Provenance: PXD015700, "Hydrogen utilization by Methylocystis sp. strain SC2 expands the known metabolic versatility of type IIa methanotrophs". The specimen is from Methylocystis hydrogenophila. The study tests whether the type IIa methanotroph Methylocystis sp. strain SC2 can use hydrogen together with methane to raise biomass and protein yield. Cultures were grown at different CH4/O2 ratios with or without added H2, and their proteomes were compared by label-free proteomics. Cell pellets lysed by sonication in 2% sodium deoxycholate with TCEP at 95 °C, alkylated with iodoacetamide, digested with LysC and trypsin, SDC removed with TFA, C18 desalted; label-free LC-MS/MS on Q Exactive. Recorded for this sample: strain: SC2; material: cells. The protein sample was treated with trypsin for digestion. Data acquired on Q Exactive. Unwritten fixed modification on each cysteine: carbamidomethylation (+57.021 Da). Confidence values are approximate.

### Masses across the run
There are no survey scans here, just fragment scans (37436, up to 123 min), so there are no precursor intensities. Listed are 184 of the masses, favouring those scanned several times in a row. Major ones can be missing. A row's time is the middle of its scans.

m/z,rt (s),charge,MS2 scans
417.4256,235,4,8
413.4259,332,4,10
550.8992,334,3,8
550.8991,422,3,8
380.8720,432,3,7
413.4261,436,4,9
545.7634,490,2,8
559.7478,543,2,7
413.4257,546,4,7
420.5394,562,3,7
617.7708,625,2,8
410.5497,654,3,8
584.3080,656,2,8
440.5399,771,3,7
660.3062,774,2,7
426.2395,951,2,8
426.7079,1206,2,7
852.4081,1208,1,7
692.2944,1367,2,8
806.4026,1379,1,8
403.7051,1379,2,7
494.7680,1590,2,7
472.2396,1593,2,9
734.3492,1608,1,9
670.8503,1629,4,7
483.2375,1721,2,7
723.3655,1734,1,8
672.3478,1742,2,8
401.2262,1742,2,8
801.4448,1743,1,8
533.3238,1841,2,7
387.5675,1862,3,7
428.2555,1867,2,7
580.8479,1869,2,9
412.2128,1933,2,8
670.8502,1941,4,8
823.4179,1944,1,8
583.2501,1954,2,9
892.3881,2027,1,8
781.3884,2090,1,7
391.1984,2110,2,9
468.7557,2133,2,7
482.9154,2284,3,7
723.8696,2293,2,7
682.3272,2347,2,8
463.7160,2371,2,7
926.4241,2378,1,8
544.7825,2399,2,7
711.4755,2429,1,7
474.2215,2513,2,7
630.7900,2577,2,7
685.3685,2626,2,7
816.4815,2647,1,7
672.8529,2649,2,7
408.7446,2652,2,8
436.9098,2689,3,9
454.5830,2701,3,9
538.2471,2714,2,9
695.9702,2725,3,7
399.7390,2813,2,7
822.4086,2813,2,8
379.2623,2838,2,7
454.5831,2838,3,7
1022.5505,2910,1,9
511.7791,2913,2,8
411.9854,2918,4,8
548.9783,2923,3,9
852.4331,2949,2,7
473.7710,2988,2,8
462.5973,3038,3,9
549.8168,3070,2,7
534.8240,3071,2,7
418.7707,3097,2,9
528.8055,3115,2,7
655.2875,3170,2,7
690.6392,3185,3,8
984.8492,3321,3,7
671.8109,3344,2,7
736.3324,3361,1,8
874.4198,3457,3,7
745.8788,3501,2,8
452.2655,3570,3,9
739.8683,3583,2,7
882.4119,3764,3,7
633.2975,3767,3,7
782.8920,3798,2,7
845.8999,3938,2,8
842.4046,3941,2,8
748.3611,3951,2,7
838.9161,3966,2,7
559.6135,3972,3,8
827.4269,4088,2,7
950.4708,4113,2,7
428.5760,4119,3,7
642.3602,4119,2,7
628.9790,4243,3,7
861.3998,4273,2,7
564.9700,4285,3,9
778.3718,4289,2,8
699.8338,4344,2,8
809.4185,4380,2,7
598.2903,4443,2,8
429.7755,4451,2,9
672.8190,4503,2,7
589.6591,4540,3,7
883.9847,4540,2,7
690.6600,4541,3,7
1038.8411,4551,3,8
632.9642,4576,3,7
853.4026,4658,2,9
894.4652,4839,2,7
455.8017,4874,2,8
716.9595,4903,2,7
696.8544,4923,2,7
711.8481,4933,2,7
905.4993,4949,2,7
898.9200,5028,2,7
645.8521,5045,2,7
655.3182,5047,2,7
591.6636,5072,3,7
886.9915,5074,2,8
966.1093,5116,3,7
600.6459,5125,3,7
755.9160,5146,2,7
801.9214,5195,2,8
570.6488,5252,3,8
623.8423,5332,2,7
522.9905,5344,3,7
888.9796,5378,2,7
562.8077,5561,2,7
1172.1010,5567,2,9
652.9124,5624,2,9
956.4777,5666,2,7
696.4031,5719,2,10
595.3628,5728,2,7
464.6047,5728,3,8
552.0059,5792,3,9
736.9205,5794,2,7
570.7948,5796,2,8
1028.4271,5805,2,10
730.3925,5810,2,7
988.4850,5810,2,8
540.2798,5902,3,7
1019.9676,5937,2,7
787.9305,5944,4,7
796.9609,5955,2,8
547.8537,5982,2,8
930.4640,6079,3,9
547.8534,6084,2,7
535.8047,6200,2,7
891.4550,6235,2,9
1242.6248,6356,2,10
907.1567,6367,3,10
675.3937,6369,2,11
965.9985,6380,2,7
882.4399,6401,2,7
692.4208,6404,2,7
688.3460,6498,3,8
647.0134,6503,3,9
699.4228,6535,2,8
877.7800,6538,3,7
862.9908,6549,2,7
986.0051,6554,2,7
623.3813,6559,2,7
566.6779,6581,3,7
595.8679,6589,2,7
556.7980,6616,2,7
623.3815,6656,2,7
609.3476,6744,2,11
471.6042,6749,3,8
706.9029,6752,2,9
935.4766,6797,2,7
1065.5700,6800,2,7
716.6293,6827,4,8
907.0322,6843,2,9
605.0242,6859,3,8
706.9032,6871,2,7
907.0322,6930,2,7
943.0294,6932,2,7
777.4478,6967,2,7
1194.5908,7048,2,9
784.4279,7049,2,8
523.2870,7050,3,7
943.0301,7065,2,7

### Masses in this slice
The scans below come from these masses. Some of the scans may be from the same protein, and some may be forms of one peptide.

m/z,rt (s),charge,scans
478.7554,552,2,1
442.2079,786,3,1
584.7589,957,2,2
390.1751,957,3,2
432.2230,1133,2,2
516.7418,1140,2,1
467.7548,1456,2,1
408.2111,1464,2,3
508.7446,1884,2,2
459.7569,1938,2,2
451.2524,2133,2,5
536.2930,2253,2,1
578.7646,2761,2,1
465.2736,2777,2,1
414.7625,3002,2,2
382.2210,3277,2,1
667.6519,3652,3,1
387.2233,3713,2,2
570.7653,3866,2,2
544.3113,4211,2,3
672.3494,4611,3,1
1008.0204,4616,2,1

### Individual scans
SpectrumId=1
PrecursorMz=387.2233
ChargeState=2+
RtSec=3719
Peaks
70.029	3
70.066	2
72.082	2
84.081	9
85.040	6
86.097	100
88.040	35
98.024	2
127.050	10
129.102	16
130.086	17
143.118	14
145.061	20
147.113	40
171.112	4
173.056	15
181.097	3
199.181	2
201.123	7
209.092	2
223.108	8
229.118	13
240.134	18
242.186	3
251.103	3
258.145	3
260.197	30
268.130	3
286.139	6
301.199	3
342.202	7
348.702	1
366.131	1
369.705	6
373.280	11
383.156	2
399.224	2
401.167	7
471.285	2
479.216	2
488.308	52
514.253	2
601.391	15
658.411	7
Peaks accounted for: 84.08 is K-NH3 immonium, 86.10 is L/I immonium, 88.04 is a1, 129.10 is y1-H2O, 130.09 is y1-NH3, 143.12 is int GL-CO, 145.06 is a2, 147.11 is y1, 171.11 is int GL, 173.06 is b2, 201.12 is int LD-CO, 229.12 is int LD, 242.19 is y2-H2O, 258.15 is a3, 260.20 is y2, 268.13 is b3-H2O, 286.14 is b3, 301.20 is y5 2+, 342.20 is int LDI, 373.28 is y3, 383.16 is b4-H2O, 399.22 is int GLDI, 401.17 is b4, 471.29 is y4-NH3, 488.31 is y4, 514.25 is b5, 601.39 is y5, 658.41 is y6
Peptide matches:
1) DGLDILK (0.60)
2) DGIDILK (0.35)
These differ only by I and L, which have the same mass.

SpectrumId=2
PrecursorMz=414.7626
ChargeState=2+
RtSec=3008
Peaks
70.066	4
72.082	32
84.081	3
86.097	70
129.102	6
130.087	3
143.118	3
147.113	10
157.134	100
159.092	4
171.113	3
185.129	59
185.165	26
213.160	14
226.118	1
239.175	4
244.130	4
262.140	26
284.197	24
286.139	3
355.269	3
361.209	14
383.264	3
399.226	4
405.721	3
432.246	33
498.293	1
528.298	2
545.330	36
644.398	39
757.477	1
Peaks accounted for: 72.08 is V immonium, 84.08 is K-NH3 immonium, 86.10 is L/I immonium, 129.10 is y1-H2O, 130.09 is y1-NH3, 143.12 is int AV-CO, 147.11 is y1, 157.13 is a2, 171.11 is int AV, 185.13 is b2, 185.17 is int LV-CO, 213.16 is int LV, 244.13 is y2-H2O, 262.14 is y2, 284.20 is b3, 286.14 is int AVD, 361.21 is y3, 383.26 is int VIAV, 399.23 is int IAVD, 432.25 is y4, 528.30 is y5-NH3, 545.33 is y5, 644.40 is y6, 757.48 is y7
Peptide matches:
1) ALVIAVDK (0.99)

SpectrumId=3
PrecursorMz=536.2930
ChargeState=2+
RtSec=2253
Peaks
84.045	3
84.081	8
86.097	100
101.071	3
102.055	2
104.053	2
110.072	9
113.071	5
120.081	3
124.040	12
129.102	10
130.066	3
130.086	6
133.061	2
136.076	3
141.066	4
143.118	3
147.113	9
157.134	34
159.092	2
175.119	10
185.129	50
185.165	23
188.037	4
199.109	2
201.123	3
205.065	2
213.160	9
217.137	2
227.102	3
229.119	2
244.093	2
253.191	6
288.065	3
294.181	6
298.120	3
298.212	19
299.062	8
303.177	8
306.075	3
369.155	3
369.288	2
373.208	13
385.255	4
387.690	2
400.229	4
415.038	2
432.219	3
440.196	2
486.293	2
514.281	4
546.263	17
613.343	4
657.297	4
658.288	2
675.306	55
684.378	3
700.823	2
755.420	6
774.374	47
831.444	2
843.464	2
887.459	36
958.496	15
Peaks accounted for: 84.05 is E-H2O immonium, 86.10 is L/I immonium, 101.07 is Q immonium, 102.06 is E immonium, 157.13 is a2, 175.12 is y1, 185.13 is b2, 185.17 is int LV-CO, 201.12 is int VE-CO, 213.16 is int LV, 229.12 is int VE, 244.09 is int EN, 298.21 is b3, 303.18 is y2, 387.69 is y6 2+, 432.22 is y3, 546.26 is y4, 657.30 is y5-H2O, 675.31 is y5, 774.37 is y6, 887.46 is y7, 958.50 is y8
Peptide matches:
1) LALVENEQR (0.99)
Further peaks fit a co-eluting peptide: EWAAVNPQR, charge 2, m/z 535.77; its peaks: 400.23 is y3, 613.34 is y5, 684.38 is y6, 755.42 is y7

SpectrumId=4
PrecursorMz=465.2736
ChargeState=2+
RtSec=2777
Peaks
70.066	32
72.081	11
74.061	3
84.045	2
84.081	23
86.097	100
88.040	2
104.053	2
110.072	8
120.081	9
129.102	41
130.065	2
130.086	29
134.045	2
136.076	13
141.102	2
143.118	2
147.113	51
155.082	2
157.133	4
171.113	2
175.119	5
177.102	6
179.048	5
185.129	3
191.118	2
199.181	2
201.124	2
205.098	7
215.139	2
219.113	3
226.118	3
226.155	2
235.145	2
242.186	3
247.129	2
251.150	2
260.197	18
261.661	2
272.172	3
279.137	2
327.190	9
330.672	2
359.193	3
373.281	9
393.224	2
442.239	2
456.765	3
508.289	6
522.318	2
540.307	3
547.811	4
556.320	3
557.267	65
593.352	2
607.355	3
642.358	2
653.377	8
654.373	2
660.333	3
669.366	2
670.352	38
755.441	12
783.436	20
Peaks accounted for: 84.08 is K-NH3 immonium, 86.10 is L/I immonium, 88.04 is D immonium, 129.10 is y1-H2O, 130.09 is y1-NH3, 143.12 is int GL-CO, 147.11 is y1, 171.11 is int GL, 242.19 is y2-H2O, 260.20 is y2, 279.14 is b5 2+, 373.28 is y3, 442.24 is b4, 456.77 is p-NH3 2+, 557.27 is b5, 642.36 is a6, 670.35 is b6, 755.44 is a7, 783.44 is b7
Peptide matches:
1) RDGLDILK (0.60)
2) RDGIDILK (0.35)
These differ only by I and L, which have the same mass.

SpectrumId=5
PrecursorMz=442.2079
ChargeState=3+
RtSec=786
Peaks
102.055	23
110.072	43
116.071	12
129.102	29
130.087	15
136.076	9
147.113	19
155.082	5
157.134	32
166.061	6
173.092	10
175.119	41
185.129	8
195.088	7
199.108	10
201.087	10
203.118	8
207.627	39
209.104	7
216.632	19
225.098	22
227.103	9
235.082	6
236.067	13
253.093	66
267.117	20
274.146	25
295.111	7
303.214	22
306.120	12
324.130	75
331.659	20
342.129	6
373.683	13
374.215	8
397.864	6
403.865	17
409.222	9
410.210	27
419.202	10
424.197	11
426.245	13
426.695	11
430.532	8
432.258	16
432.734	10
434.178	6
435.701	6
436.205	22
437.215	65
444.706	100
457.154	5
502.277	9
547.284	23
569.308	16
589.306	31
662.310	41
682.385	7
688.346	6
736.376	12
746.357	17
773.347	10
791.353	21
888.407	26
Peaks accounted for: 102.06 is E immonium, 110.07 is H immonium, 157.13 is int AI-CO, 175.12 is y1, 185.13 is int AI, 199.11 is int PE-CO, 207.63 is y3-H2O 2+, 209.10 is int HA, 216.63 is y3 2+, 225.10 is a2, 227.10 is int PE, 235.08 is b2-H2O, 253.09 is b2, 274.15 is y4 2+, 303.21 is y2, 306.12 is b3-H2O, 324.13 is b3, 331.66 is y5 2+, 342.13 is int PED, 403.87 is y10 3+, 409.22 is a4, 419.20 is b4-H2O, 432.26 is y3, 435.70 is y7-H2O 2+, 436.21 is p-H2O 3+, 437.22 is b4, 444.71 is y7 2+, 457.15 is int PEDD, 547.28 is y4, 662.31 is y5, 773.35 is y6-H2O, 791.35 is y6, 888.41 is y7
Peptide matches:
1) DHAIPEDDEKR (0.99)

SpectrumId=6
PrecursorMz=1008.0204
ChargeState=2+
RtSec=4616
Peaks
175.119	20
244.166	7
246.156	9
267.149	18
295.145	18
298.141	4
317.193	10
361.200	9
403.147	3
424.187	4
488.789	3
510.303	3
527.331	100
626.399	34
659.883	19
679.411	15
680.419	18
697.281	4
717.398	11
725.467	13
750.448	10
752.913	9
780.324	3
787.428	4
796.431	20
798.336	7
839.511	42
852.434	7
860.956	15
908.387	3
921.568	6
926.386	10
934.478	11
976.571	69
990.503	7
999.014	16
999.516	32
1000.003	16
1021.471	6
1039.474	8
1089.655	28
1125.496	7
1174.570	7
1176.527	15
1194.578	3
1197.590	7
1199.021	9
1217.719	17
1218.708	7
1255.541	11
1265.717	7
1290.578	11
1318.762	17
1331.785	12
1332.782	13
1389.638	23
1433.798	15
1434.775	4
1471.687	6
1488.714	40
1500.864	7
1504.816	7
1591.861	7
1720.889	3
Peaks accounted for: none
Peptide matches: no peptide assigned

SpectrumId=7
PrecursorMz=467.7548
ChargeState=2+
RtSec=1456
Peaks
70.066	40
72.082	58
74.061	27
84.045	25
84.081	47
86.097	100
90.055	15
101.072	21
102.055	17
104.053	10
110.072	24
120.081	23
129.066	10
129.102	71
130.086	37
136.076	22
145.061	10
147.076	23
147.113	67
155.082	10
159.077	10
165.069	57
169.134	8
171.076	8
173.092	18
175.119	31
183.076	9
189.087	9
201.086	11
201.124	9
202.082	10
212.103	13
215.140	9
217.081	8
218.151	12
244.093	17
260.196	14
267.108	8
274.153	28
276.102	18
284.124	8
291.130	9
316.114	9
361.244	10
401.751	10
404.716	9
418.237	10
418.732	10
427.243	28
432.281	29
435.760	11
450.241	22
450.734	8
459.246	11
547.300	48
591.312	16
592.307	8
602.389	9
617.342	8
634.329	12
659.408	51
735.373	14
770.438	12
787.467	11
Peaks accounted for: 72.08 is V immonium, 74.06 is T immonium, 84.05 is Q-NH3 immonium, 84.08 is K-NH3 immonium, 86.10 is L/I immonium, 101.07 is Q immonium, 104.05 is M immonium, 129.10 is y1-H2O, 130.09 is y1-NH3, 147.11 is y1, 212.10 is b2-CH4SO, 260.20 is y2, 276.10 is b2, 361.24 is y3, 432.28 is y4, 459.25 is p-NH3 2+, 602.39 is y6, 659.41 is y7, 770.44 is y8-NH3, 787.47 is y8
Peptide matches:
1) M(+15.99)QGAVATLK (0.99)

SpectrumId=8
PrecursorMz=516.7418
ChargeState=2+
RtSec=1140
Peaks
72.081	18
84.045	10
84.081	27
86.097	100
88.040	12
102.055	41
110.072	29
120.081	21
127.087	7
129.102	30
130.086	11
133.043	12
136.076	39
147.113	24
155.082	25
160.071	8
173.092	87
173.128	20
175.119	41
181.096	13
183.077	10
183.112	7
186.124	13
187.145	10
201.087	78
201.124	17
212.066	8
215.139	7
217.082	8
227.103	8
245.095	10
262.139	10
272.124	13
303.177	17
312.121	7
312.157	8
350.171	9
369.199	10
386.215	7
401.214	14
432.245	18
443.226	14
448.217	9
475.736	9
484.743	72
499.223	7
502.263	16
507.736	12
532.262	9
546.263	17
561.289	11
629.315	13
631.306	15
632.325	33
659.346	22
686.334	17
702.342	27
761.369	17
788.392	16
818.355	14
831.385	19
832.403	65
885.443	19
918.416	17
Peaks accounted for: 84.05 is E-H2O immonium, 86.10 is L/I immonium, 102.06 is E immonium, 175.12 is y1, 181.10 is b2-CH4SO, 245.10 is b2, 303.18 is y2, 443.23 is y7 2+, 484.74 is p-CH4SO 2+, 507.74 is p-H2O 2+, 546.26 is y4, 659.35 is y5, 788.39 is y6, 885.44 is y7
Peptide matches:
1) M(+15.99)PELNEQR (0.99)

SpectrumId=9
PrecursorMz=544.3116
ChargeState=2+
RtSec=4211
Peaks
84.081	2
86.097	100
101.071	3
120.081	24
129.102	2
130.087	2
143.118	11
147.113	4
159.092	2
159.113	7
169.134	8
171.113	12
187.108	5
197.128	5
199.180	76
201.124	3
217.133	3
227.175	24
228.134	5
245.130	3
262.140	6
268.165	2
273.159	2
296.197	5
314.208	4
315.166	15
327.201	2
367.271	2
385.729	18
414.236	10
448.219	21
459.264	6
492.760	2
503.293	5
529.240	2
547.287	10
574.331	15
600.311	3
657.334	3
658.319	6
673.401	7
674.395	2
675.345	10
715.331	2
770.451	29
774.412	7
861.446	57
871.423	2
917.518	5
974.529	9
Peaks accounted for: 84.08 is K-NH3 immonium, 86.10 is L/I immonium, 101.07 is Q immonium, 129.10 is y1-H2O, 130.09 is y1-NH3, 147.11 is y1, 159.09 is W immonium, 159.11 is int SV-CO, 187.11 is int SV, 199.18 is a2, 201.12 is int LS, 227.18 is b2, 228.13 is int VQ, 262.14 is y2, 296.20 is b3-H2O, 314.21 is b3, 315.17 is int SVQ, 327.20 is int VQV, 414.24 is int SVQV, 448.22 is y3, 529.24 is int QVWD, 547.29 is y4, 657.33 is y5-H2O, 658.32 is y5-NH3, 675.35 is y5, 774.41 is y6, 861.45 is y7, 974.53 is y8
Peptide matches:
1) LLSVQVWDK (0.99)
Further peaks fit a co-eluting peptide: AVFPVAGLGTR, charge 2, m/z 544.32; its peaks: 171.11 is b2, 503.29 is y5, 574.33 is y6, 673.40 is y7, 770.45 is y8, 917.52 is y9

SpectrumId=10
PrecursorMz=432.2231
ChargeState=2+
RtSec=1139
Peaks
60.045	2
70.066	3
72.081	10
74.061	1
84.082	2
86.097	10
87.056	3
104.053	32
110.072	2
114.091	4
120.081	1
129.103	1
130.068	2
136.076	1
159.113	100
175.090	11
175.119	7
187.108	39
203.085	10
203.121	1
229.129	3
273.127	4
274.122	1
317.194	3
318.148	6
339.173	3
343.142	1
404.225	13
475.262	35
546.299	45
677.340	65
Peaks accounted for: none
Peptide matches: unassigned

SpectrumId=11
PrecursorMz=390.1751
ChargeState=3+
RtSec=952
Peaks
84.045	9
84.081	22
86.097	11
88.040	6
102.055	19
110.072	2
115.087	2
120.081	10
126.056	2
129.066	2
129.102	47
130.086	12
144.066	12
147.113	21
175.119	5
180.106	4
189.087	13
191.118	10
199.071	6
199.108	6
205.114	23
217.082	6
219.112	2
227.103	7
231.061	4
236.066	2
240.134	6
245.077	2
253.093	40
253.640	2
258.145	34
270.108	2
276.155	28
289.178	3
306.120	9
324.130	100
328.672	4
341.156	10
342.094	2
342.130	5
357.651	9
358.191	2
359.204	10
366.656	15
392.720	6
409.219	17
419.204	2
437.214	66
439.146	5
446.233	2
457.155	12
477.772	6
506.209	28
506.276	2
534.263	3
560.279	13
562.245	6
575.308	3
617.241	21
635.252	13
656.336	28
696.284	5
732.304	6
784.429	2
Against scan 5, the neutral mass is about 156.10 Da lighter. Shared peaks include scan 5's b2, b3 and b4. Shifted by that mass: scan 5's y2 to 147.11 (y1 here), y3 to 276.16 (y2 here), y5 to 506.21 (y4 here), y6 to 635.25 (y5 here), y7 to 732.30 (y6 here).
Peaks accounted for: 84.05 is E-H2O immonium, 84.08 is K-NH3 immonium, 86.10 is L/I immonium, 88.04 is a1, 102.06 is E immonium, 110.07 is H immonium, 129.10 is y1-H2O, 130.09 is y1-NH3, 147.11 is y1, 199.11 is int PE-CO, 217.08 is int ED-CO, 219.11 is b4 2+, 227.10 is int PE, 231.06 is int DD, 245.08 is int ED, 253.09 is b2, 258.15 is y2-H2O, 276.16 is y2, 306.12 is b3-H2O, 324.13 is b3, 342.13 is int PED, 357.65 is y6-H2O 2+, 366.66 is y6 2+, 409.22 is a4, 419.20 is b4-H2O, 437.21 is b4, 457.16 is int PEDD, 506.21 is y4, 506.28 is a5, 534.26 is b5, 617.24 is y5-H2O, 635.25 is y5, 732.30 is y6
Peptide matches:
1) DHAIPEDDEK (0.99)

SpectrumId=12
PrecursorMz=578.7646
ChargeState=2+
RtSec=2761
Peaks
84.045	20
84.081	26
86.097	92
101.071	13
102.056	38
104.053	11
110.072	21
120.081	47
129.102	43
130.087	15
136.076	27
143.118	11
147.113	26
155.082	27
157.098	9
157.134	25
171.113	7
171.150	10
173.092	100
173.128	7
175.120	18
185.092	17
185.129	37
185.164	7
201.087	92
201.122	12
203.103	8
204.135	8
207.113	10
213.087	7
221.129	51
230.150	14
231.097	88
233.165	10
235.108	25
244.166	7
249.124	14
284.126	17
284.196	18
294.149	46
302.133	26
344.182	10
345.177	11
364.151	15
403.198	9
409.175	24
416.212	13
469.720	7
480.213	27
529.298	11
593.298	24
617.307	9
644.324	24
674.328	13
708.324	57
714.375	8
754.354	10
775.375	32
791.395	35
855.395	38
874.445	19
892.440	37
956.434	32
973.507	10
Peaks accounted for: 84.05 is E-H2O immonium, 84.08 is K-NH3 immonium, 86.10 is L/I immonium, 102.06 is E immonium, 104.05 is M immonium, 120.08 is F immonium, 129.10 is y1-H2O, 130.09 is y1-NH3, 147.11 is y1, 157.13 is int LA-CO, 173.09 is a2, 185.13 is int LA, 201.09 is b2, 203.10 is int ET-CO, 213.09 is int ET-H2O, 221.13 is int TF-CO, 230.15 is y2-CH4SO, 231.10 is int ET, 249.12 is int TF, 284.13 is b3-H2O, 294.15 is y2, 302.13 is b3, 345.18 is y3-CH4SO, 364.15 is int TFD, 409.18 is y3, 416.21 is y4-CH4SO, 469.72 is y8-H2O 2+, 480.21 is y4, 529.30 is y5-CH4SO, 593.30 is y5, 644.32 is y6-CH4SO, 708.32 is y6, 791.40 is y7-CH4SO, 855.40 is y7, 892.44 is y8-CH4SO, 956.43 is y8
Peptide matches:
1) AETFDLADM(+15.99)K (0.99)

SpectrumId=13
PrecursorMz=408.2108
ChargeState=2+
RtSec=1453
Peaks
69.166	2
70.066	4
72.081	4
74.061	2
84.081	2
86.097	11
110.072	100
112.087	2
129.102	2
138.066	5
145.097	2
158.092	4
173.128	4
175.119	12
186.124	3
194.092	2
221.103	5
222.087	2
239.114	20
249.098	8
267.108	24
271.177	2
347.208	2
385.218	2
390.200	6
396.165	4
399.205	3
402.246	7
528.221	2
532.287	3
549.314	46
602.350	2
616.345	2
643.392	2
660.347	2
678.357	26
Peaks accounted for: 86.10 is L/I immonium, 110.07 is H immonium, 112.09 is R-NH3 immonium, 158.09 is y1-NH3, 175.12 is y1, 239.11 is a2, 249.10 is b2-H2O, 267.11 is b2, 271.18 is y2-NH3, 385.22 is y4-NH3, 396.17 is b3-H2O, 399.21 is p-H2O 2+, 402.25 is y4, 528.22 is b5, 532.29 is y5-NH3, 549.31 is y5, 660.35 is y6-H2O, 678.36 is y6
Peptide matches:
1) HEFGGLR (0.99)

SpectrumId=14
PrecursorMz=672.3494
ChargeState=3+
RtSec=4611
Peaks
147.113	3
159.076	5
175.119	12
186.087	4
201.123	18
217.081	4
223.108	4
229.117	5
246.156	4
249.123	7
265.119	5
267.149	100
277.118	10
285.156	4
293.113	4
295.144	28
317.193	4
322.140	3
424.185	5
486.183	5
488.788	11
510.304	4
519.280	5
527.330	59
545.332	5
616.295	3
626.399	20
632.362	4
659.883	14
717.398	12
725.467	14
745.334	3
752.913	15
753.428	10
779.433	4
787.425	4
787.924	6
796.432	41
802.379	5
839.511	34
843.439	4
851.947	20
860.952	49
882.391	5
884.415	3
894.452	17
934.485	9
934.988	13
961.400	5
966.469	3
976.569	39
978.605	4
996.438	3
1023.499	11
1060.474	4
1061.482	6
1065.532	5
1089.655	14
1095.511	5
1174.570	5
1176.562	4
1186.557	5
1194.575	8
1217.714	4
Peaks accounted for: none
Peptide matches: unknown

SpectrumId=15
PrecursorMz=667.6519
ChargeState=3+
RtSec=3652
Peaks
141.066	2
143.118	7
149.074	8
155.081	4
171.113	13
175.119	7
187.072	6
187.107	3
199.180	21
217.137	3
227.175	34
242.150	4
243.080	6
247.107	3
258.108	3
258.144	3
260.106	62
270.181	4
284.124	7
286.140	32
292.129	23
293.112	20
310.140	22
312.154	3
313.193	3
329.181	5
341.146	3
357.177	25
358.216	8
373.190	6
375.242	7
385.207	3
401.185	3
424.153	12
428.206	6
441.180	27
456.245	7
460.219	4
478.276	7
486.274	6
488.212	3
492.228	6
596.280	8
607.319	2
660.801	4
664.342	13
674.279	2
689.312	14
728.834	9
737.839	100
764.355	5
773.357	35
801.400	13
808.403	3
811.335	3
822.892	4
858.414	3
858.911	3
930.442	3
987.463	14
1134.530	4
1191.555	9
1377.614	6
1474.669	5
Peaks accounted for: 143.12 is int VA-CO, 155.08 is int PG, 171.11 is int VA, 175.12 is y1, 187.07 is b2, 242.15 is int AVA, 258.14 is a3, 270.18 is int VAV, 284.12 is int PGE, 286.14 is b3, 329.18 is a4, 341.15 is int PGEG, 357.18 is b4, 385.21 is int DVAV, 456.25 is b5, 478.28 is y4, 488.21 is int PGEGF, 596.28 is y11 2+, 607.32 is y5, 660.80 is y12 2+, 664.34 is y6, 689.31 is y13 2+, 728.83 is y14-H2O 2+, 737.84 is y14 2+, 764.36 is y15-H2O 2+, 773.36 is y15 2+, 801.40 is y7, 822.89 is y16 2+, 858.41 is y17 2+, 858.91 is y17 2+ 13C, 930.44 is y8, 987.46 is y9, 1134.53 is y10, 1191.56 is y11, 1377.61 is y13, 1474.67 is y14
Peptide matches:
1) ADVAVAPGEGFGEHGEGFVR (0.99)

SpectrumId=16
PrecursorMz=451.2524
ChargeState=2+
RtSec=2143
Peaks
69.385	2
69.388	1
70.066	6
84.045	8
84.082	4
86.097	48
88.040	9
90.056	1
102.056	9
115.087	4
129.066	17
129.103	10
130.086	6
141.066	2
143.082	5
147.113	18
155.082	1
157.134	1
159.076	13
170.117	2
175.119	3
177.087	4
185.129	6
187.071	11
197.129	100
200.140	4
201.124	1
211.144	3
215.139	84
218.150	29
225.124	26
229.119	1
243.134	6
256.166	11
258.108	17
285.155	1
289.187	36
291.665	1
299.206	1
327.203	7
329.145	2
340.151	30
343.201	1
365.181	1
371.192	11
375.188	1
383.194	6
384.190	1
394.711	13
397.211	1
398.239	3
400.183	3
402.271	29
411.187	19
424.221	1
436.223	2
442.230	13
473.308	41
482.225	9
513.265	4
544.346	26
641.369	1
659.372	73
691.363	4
Peaks accounted for: 84.05 is E-H2O immonium, 84.08 is K-NH3 immonium, 86.10 is L/I immonium, 88.04 is D immonium, 102.06 is a1, 115.09 is int AA-CO, 129.10 is y1-H2O, 130.09 is y1-NH3, 143.08 is int AA, 147.11 is y1, 157.13 is int AL-CO, 159.08 is int DA-CO, 185.13 is int AL, 187.07 is int DA, 200.14 is y2-H2O, 201.12 is y2-NH3, 215.14 is a2, 218.15 is y2, 225.12 is b2-H2O, 229.12 is int ID, 243.13 is b2, 256.17 is int AAL, 258.11 is int DAA, 289.19 is y3, 327.20 is int AALA, 340.15 is b3-H2O, 371.19 is int IDAA, 402.27 is y4, 411.19 is b4-H2O, 473.31 is y5, 482.23 is b5-H2O, 544.35 is y6, 659.37 is y7
Peptide matches:
1) EIDAALAAK (0.99)

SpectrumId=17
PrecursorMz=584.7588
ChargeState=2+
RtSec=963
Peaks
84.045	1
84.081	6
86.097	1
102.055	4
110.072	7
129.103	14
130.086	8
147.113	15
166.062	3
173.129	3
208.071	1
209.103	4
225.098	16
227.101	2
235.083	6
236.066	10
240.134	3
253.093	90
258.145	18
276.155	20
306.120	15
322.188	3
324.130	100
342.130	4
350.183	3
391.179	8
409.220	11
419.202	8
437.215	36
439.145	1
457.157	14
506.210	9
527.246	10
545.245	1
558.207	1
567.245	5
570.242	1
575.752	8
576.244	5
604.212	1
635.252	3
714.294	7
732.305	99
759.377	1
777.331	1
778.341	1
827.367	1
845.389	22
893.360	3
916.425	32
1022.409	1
Same neutral mass as scan 11, in a different charge state and at about the same time. The peaks in common include that scan's b2, b3, b4, y1, y2, y4, y5 and y6.
Peaks accounted for: 84.05 is E-H2O immonium, 84.08 is K-NH3 immonium, 86.10 is L/I immonium, 102.06 is E immonium, 110.07 is H immonium, 129.10 is y1-H2O, 130.09 is y1-NH3, 147.11 is y1, 209.10 is int HA, 225.10 is a2, 227.10 is int PE, 235.08 is b2-H2O, 253.09 is b2, 258.15 is y2-H2O, 276.16 is y2, 306.12 is b3-H2O, 322.19 is int HAI, 324.13 is b3, 342.13 is int PED, 391.18 is y3, 409.22 is a4, 419.20 is b4-H2O, 437.22 is b4, 457.16 is int PEDD, 506.21 is y4, 527.25 is y9 2+, 575.75 is p-H2O 2+, 576.24 is p-NH3 2+, 635.25 is y5, 714.29 is y6-H2O, 732.31 is y6, 778.34 is b7, 845.39 is y7, 893.36 is b8, 916.43 is y8, 1022.41 is b9
Peptide matches:
1) DHAIPEDDEK (0.99)

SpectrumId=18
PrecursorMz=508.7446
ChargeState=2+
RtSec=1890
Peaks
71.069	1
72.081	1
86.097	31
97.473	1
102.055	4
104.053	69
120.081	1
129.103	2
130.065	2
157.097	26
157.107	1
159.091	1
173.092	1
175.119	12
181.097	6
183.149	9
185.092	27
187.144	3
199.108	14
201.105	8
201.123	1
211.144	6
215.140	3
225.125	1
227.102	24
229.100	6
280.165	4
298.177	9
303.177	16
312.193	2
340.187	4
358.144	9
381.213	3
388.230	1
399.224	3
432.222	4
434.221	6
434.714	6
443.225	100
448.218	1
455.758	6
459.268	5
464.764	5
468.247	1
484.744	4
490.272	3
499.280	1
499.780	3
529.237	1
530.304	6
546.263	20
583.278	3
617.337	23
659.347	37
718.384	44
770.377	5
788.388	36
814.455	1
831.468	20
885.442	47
Against scan 8, the neutral mass is about 15.99 Da lighter. The peaks in common include that scan's y1, y2, y4, y5, y6, y7 and y7 2+. Shifted by that mass: scan 8's b2 to 229.10.
Peaks accounted for: 86.10 is L/I immonium, 102.06 is E immonium, 104.05 is M immonium, 157.11 is y1-H2O, 175.12 is y1, 199.11 is int PE-CO, 201.11 is a2, 227.10 is int PE, 229.10 is b2, 303.18 is y2, 340.19 is int PEL, 358.14 is b3, 432.22 is y3, 434.22 is y7-H2O 2+, 434.71 is y7-NH3 2+, 443.23 is y7 2+, 529.24 is y4-NH3, 546.26 is y4, 659.35 is y5, 770.38 is y6-H2O, 788.39 is y6, 885.44 is y7
Peptide matches:
1) MPELNEQR (0.99)

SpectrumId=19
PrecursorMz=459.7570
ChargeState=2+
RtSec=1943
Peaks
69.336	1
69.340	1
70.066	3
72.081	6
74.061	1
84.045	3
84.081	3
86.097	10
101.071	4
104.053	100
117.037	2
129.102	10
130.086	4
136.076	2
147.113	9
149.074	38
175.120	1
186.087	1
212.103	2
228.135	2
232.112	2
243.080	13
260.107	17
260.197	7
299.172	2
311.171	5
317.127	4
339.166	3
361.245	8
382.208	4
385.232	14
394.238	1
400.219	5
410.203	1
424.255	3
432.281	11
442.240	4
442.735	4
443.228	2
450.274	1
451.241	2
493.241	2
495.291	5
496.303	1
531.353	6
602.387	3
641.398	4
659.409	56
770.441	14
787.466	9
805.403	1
Against scan 7, the neutral mass is about 16.00 Da lighter. Recurring here: scan 7's y1, y2, y3, y4, y6, y7 and y8. Moved by the same mass: that scan's b2 to 260.11.
Peaks accounted for: 72.08 is V immonium, 74.06 is T immonium, 84.05 is Q-NH3 immonium, 84.08 is K-NH3 immonium, 86.10 is L/I immonium, 101.07 is Q immonium, 104.05 is M immonium, 129.10 is y1-H2O, 130.09 is y1-NH3, 147.11 is y1, 186.09 is int QG, 228.14 is int GAV, 232.11 is a2, 243.08 is b2-NH3, 260.11 is b2, 260.20 is y2, 299.17 is int GAVA, 317.13 is b3, 361.25 is y3, 385.23 is y8-H2O 2+, 394.24 is y8 2+, 432.28 is y4, 451.24 is p-NH3 2+, 531.35 is y5, 602.39 is y6, 641.40 is y7-H2O, 659.41 is y7, 770.44 is y8-NH3, 787.47 is y8
Peptide matches:
1) MQGAVATLK (0.99)

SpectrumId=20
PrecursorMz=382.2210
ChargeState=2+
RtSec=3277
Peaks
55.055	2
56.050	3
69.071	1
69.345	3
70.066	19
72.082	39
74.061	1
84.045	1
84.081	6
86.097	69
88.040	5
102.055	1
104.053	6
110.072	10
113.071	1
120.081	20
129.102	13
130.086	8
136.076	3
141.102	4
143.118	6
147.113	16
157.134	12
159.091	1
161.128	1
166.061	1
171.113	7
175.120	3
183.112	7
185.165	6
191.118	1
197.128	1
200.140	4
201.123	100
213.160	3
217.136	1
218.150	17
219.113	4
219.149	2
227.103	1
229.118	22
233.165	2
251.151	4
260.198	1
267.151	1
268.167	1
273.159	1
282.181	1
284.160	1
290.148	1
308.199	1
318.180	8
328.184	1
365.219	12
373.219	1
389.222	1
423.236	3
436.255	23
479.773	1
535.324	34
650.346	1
Peaks accounted for: 72.08 is V immonium, 84.08 is K-NH3 immonium, 86.10 is L/I immonium, 88.04 is a1, 120.08 is F immonium, 129.10 is y1-H2O, 130.09 is y1-NH3, 143.12 is int VA-CO, 147.11 is y1, 171.11 is int VA, 185.17 is int LV-CO, 191.12 is int AF-CO, 200.14 is y2-H2O, 201.12 is a2, 213.16 is int LV, 218.15 is y2, 219.11 is int AF, 229.12 is b2, 268.17 is y5 2+, 290.15 is int AFA, 318.18 is int VAF, 328.18 is b3, 365.22 is y3, 373.22 is p-H2O 2+, 389.22 is int VAFA, 436.26 is y4, 535.32 is y5
Peptide matches:
1) DLVAFAK (0.95)

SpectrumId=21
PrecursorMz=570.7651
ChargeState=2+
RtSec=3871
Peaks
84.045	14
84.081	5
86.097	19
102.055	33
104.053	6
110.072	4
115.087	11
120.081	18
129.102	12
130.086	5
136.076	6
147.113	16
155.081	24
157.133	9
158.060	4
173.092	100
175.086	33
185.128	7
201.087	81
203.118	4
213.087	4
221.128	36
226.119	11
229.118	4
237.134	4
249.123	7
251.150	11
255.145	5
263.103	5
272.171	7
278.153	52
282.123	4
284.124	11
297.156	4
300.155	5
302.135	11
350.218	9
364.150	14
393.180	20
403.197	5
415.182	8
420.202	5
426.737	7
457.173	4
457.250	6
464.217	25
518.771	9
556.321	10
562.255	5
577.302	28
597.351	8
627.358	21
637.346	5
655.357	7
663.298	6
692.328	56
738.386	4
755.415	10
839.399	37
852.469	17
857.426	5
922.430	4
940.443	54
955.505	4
Relative to scan 12, this peptide measures about 16.00 Da lighter. Shared peaks include scan 12's b2, b3 and y1. Shifted by that mass: scan 12's y2 to 278.15, y3 to 393.18, y4 to 464.22, y5 to 577.30, y6 to 692.33.
Peaks accounted for: 84.05 is E-H2O immonium, 84.08 is K-NH3 immonium, 86.10 is L/I immonium, 102.06 is E immonium, 104.05 is M immonium, 120.08 is F immonium, 129.10 is y1-H2O, 130.09 is y1-NH3, 147.11 is y1, 157.13 is int LA-CO, 173.09 is a2, 185.13 is int LA, 201.09 is b2, 221.13 is int TF-CO, 229.12 is int DL, 249.12 is int TF, 263.10 is int FD, 278.15 is y2, 284.12 is b3-H2O, 300.16 is int DLA, 302.14 is b3, 364.15 is int TFD, 393.18 is y3, 415.18 is int DLAD, 420.20 is y7 2+, 464.22 is y4, 562.26 is p-NH3 2+, 577.30 is y5, 692.33 is y6, 839.40 is y7, 922.43 is y8-H2O, 940.44 is y8
Peptide matches:
1) AETFDLADMK (0.99)

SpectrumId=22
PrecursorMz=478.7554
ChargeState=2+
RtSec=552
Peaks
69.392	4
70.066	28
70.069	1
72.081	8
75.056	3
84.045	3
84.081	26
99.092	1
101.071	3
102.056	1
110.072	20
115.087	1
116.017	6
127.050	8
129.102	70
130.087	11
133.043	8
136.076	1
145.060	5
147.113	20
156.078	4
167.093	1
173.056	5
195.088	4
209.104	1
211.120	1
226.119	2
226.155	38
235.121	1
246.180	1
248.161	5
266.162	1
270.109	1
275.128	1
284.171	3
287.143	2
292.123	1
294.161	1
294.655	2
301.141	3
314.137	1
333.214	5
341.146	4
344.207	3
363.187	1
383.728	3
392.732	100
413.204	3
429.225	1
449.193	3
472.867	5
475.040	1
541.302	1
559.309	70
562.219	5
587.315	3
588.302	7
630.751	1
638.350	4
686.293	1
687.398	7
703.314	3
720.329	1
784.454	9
Peaks accounted for: 70.07 is P immonium, 72.08 is V immonium, 84.05 is E-H2O immonium, 84.08 is K-NH3 immonium, 102.06 is E immonium, 129.10 is y1-H2O, 130.09 is y1-NH3, 145.06 is a2, 147.11 is y1, 173.06 is b2, 226.16 is int PK, 246.18 is y2, 270.11 is b3, 314.14 is int PES, 333.21 is y3, 344.21 is y6 2+, 383.73 is y7-H2O 2+, 392.73 is y7 2+, 413.20 is int PESV, 541.30 is y5-H2O, 559.31 is y5, 638.35 is int PKPESV, 687.40 is y6, 784.45 is y7
Peptide matches:
1) GDPKPESVK (0.99)

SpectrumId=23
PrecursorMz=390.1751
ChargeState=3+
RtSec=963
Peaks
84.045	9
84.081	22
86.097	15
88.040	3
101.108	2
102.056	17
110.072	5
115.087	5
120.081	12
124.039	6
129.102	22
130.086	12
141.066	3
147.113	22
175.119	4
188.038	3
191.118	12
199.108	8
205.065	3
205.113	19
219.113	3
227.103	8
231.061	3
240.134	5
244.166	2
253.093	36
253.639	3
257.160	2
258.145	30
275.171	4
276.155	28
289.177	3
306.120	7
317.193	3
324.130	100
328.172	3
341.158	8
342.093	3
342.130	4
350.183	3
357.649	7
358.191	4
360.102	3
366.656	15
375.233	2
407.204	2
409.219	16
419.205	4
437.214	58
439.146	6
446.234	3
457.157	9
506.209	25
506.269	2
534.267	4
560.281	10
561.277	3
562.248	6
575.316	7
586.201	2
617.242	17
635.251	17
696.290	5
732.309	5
Same precursor as scan 11 and at about the same time. Shared peaks include that scan's b4 2+, b5, y1, y2, y4, y5, y6 and y6 2+.
Peaks accounted for: 84.05 is E-H2O immonium, 84.08 is K-NH3 immonium, 86.10 is L/I immonium, 88.04 is a1, 101.11 is K immonium, 102.06 is E immonium, 110.07 is H immonium, 129.10 is y1-H2O, 130.09 is y1-NH3, 147.11 is y1, 199.11 is int PE-CO, 219.11 is b4 2+, 227.10 is int PE, 231.06 is int DD, 253.09 is b2, 258.15 is y2-H2O, 276.16 is y2, 306.12 is b3-H2O, 324.13 is b3, 342.09 is int EDD-H2O, 342.13 is int PED, 357.65 is y6-H2O 2+, 360.10 is int EDD, 366.66 is y6 2+, 409.22 is a4, 419.21 is b4-H2O, 437.21 is b4, 457.16 is int PEDD, 506.21 is y4, 506.27 is a5, 534.27 is b5, 586.20 is int PEDDE, 617.24 is y5-H2O, 635.25 is y5, 732.31 is y6
Peptide matches:
1) DHAIPEDDEK (0.99)

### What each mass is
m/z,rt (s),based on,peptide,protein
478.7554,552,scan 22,GDPKPESVK,DUF2155 domain-containing protein (A0ABX6EGJ6)
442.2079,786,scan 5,DHAIPEDDEKR,frr
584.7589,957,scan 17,DHAIPEDDEK,frr
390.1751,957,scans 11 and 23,DHAIPEDDEK,frr
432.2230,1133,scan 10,unassigned,-
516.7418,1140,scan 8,M(+15.99)PELNEQR,frr
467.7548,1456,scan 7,M(+15.99)QGAVATLK,frr
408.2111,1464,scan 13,HEFGGLR,frr
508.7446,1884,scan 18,MPELNEQR,frr
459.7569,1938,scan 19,MQGAVATLK,frr
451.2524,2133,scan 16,EIDAALAAK,frr
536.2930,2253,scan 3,LALVENEQR,Aminotransferase (A0ABX6EFA2)
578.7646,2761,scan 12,AETFDLADM(+15.99)K,frr
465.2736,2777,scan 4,RDGLDILK (I or L uncertain),frr
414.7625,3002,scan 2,ALVIAVDK,frr
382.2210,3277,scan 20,DLVAFAK,Aminotransferase (A0ABX6EFA2)
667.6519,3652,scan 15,ADVAVAPGEGFGEHGEGFVR,Aminotransferase (A0ABX6EFA2)
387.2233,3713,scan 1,DGLDILK (I or L uncertain),frr
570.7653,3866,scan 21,AETFDLADMK,frr
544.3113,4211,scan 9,LLSVQVWDK,frr
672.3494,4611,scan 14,unassigned,-
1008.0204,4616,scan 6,unassigned,-

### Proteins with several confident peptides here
- Scans 1, 2, 4, 5, 7, 8, 9, 11, 12, 13, 16, 17, 18, 19, 21 and 23: 11 peptides of Ribosome-recycling factor (frr, A0A3G8M1L0, Methylocystis rosea). These scans cover residues 2-11, 14-29, 65-81, 103-110, 134-141, 146-156 and 171-179 of its 186 residues.
- Scans 3, 15 and 20: 3 peptides of Aminotransferase (F7D13_05080, A0ABX6EFA2, Methylocystis rosea). These scans cover residues 189-195 and 348-376 of its 405 residues.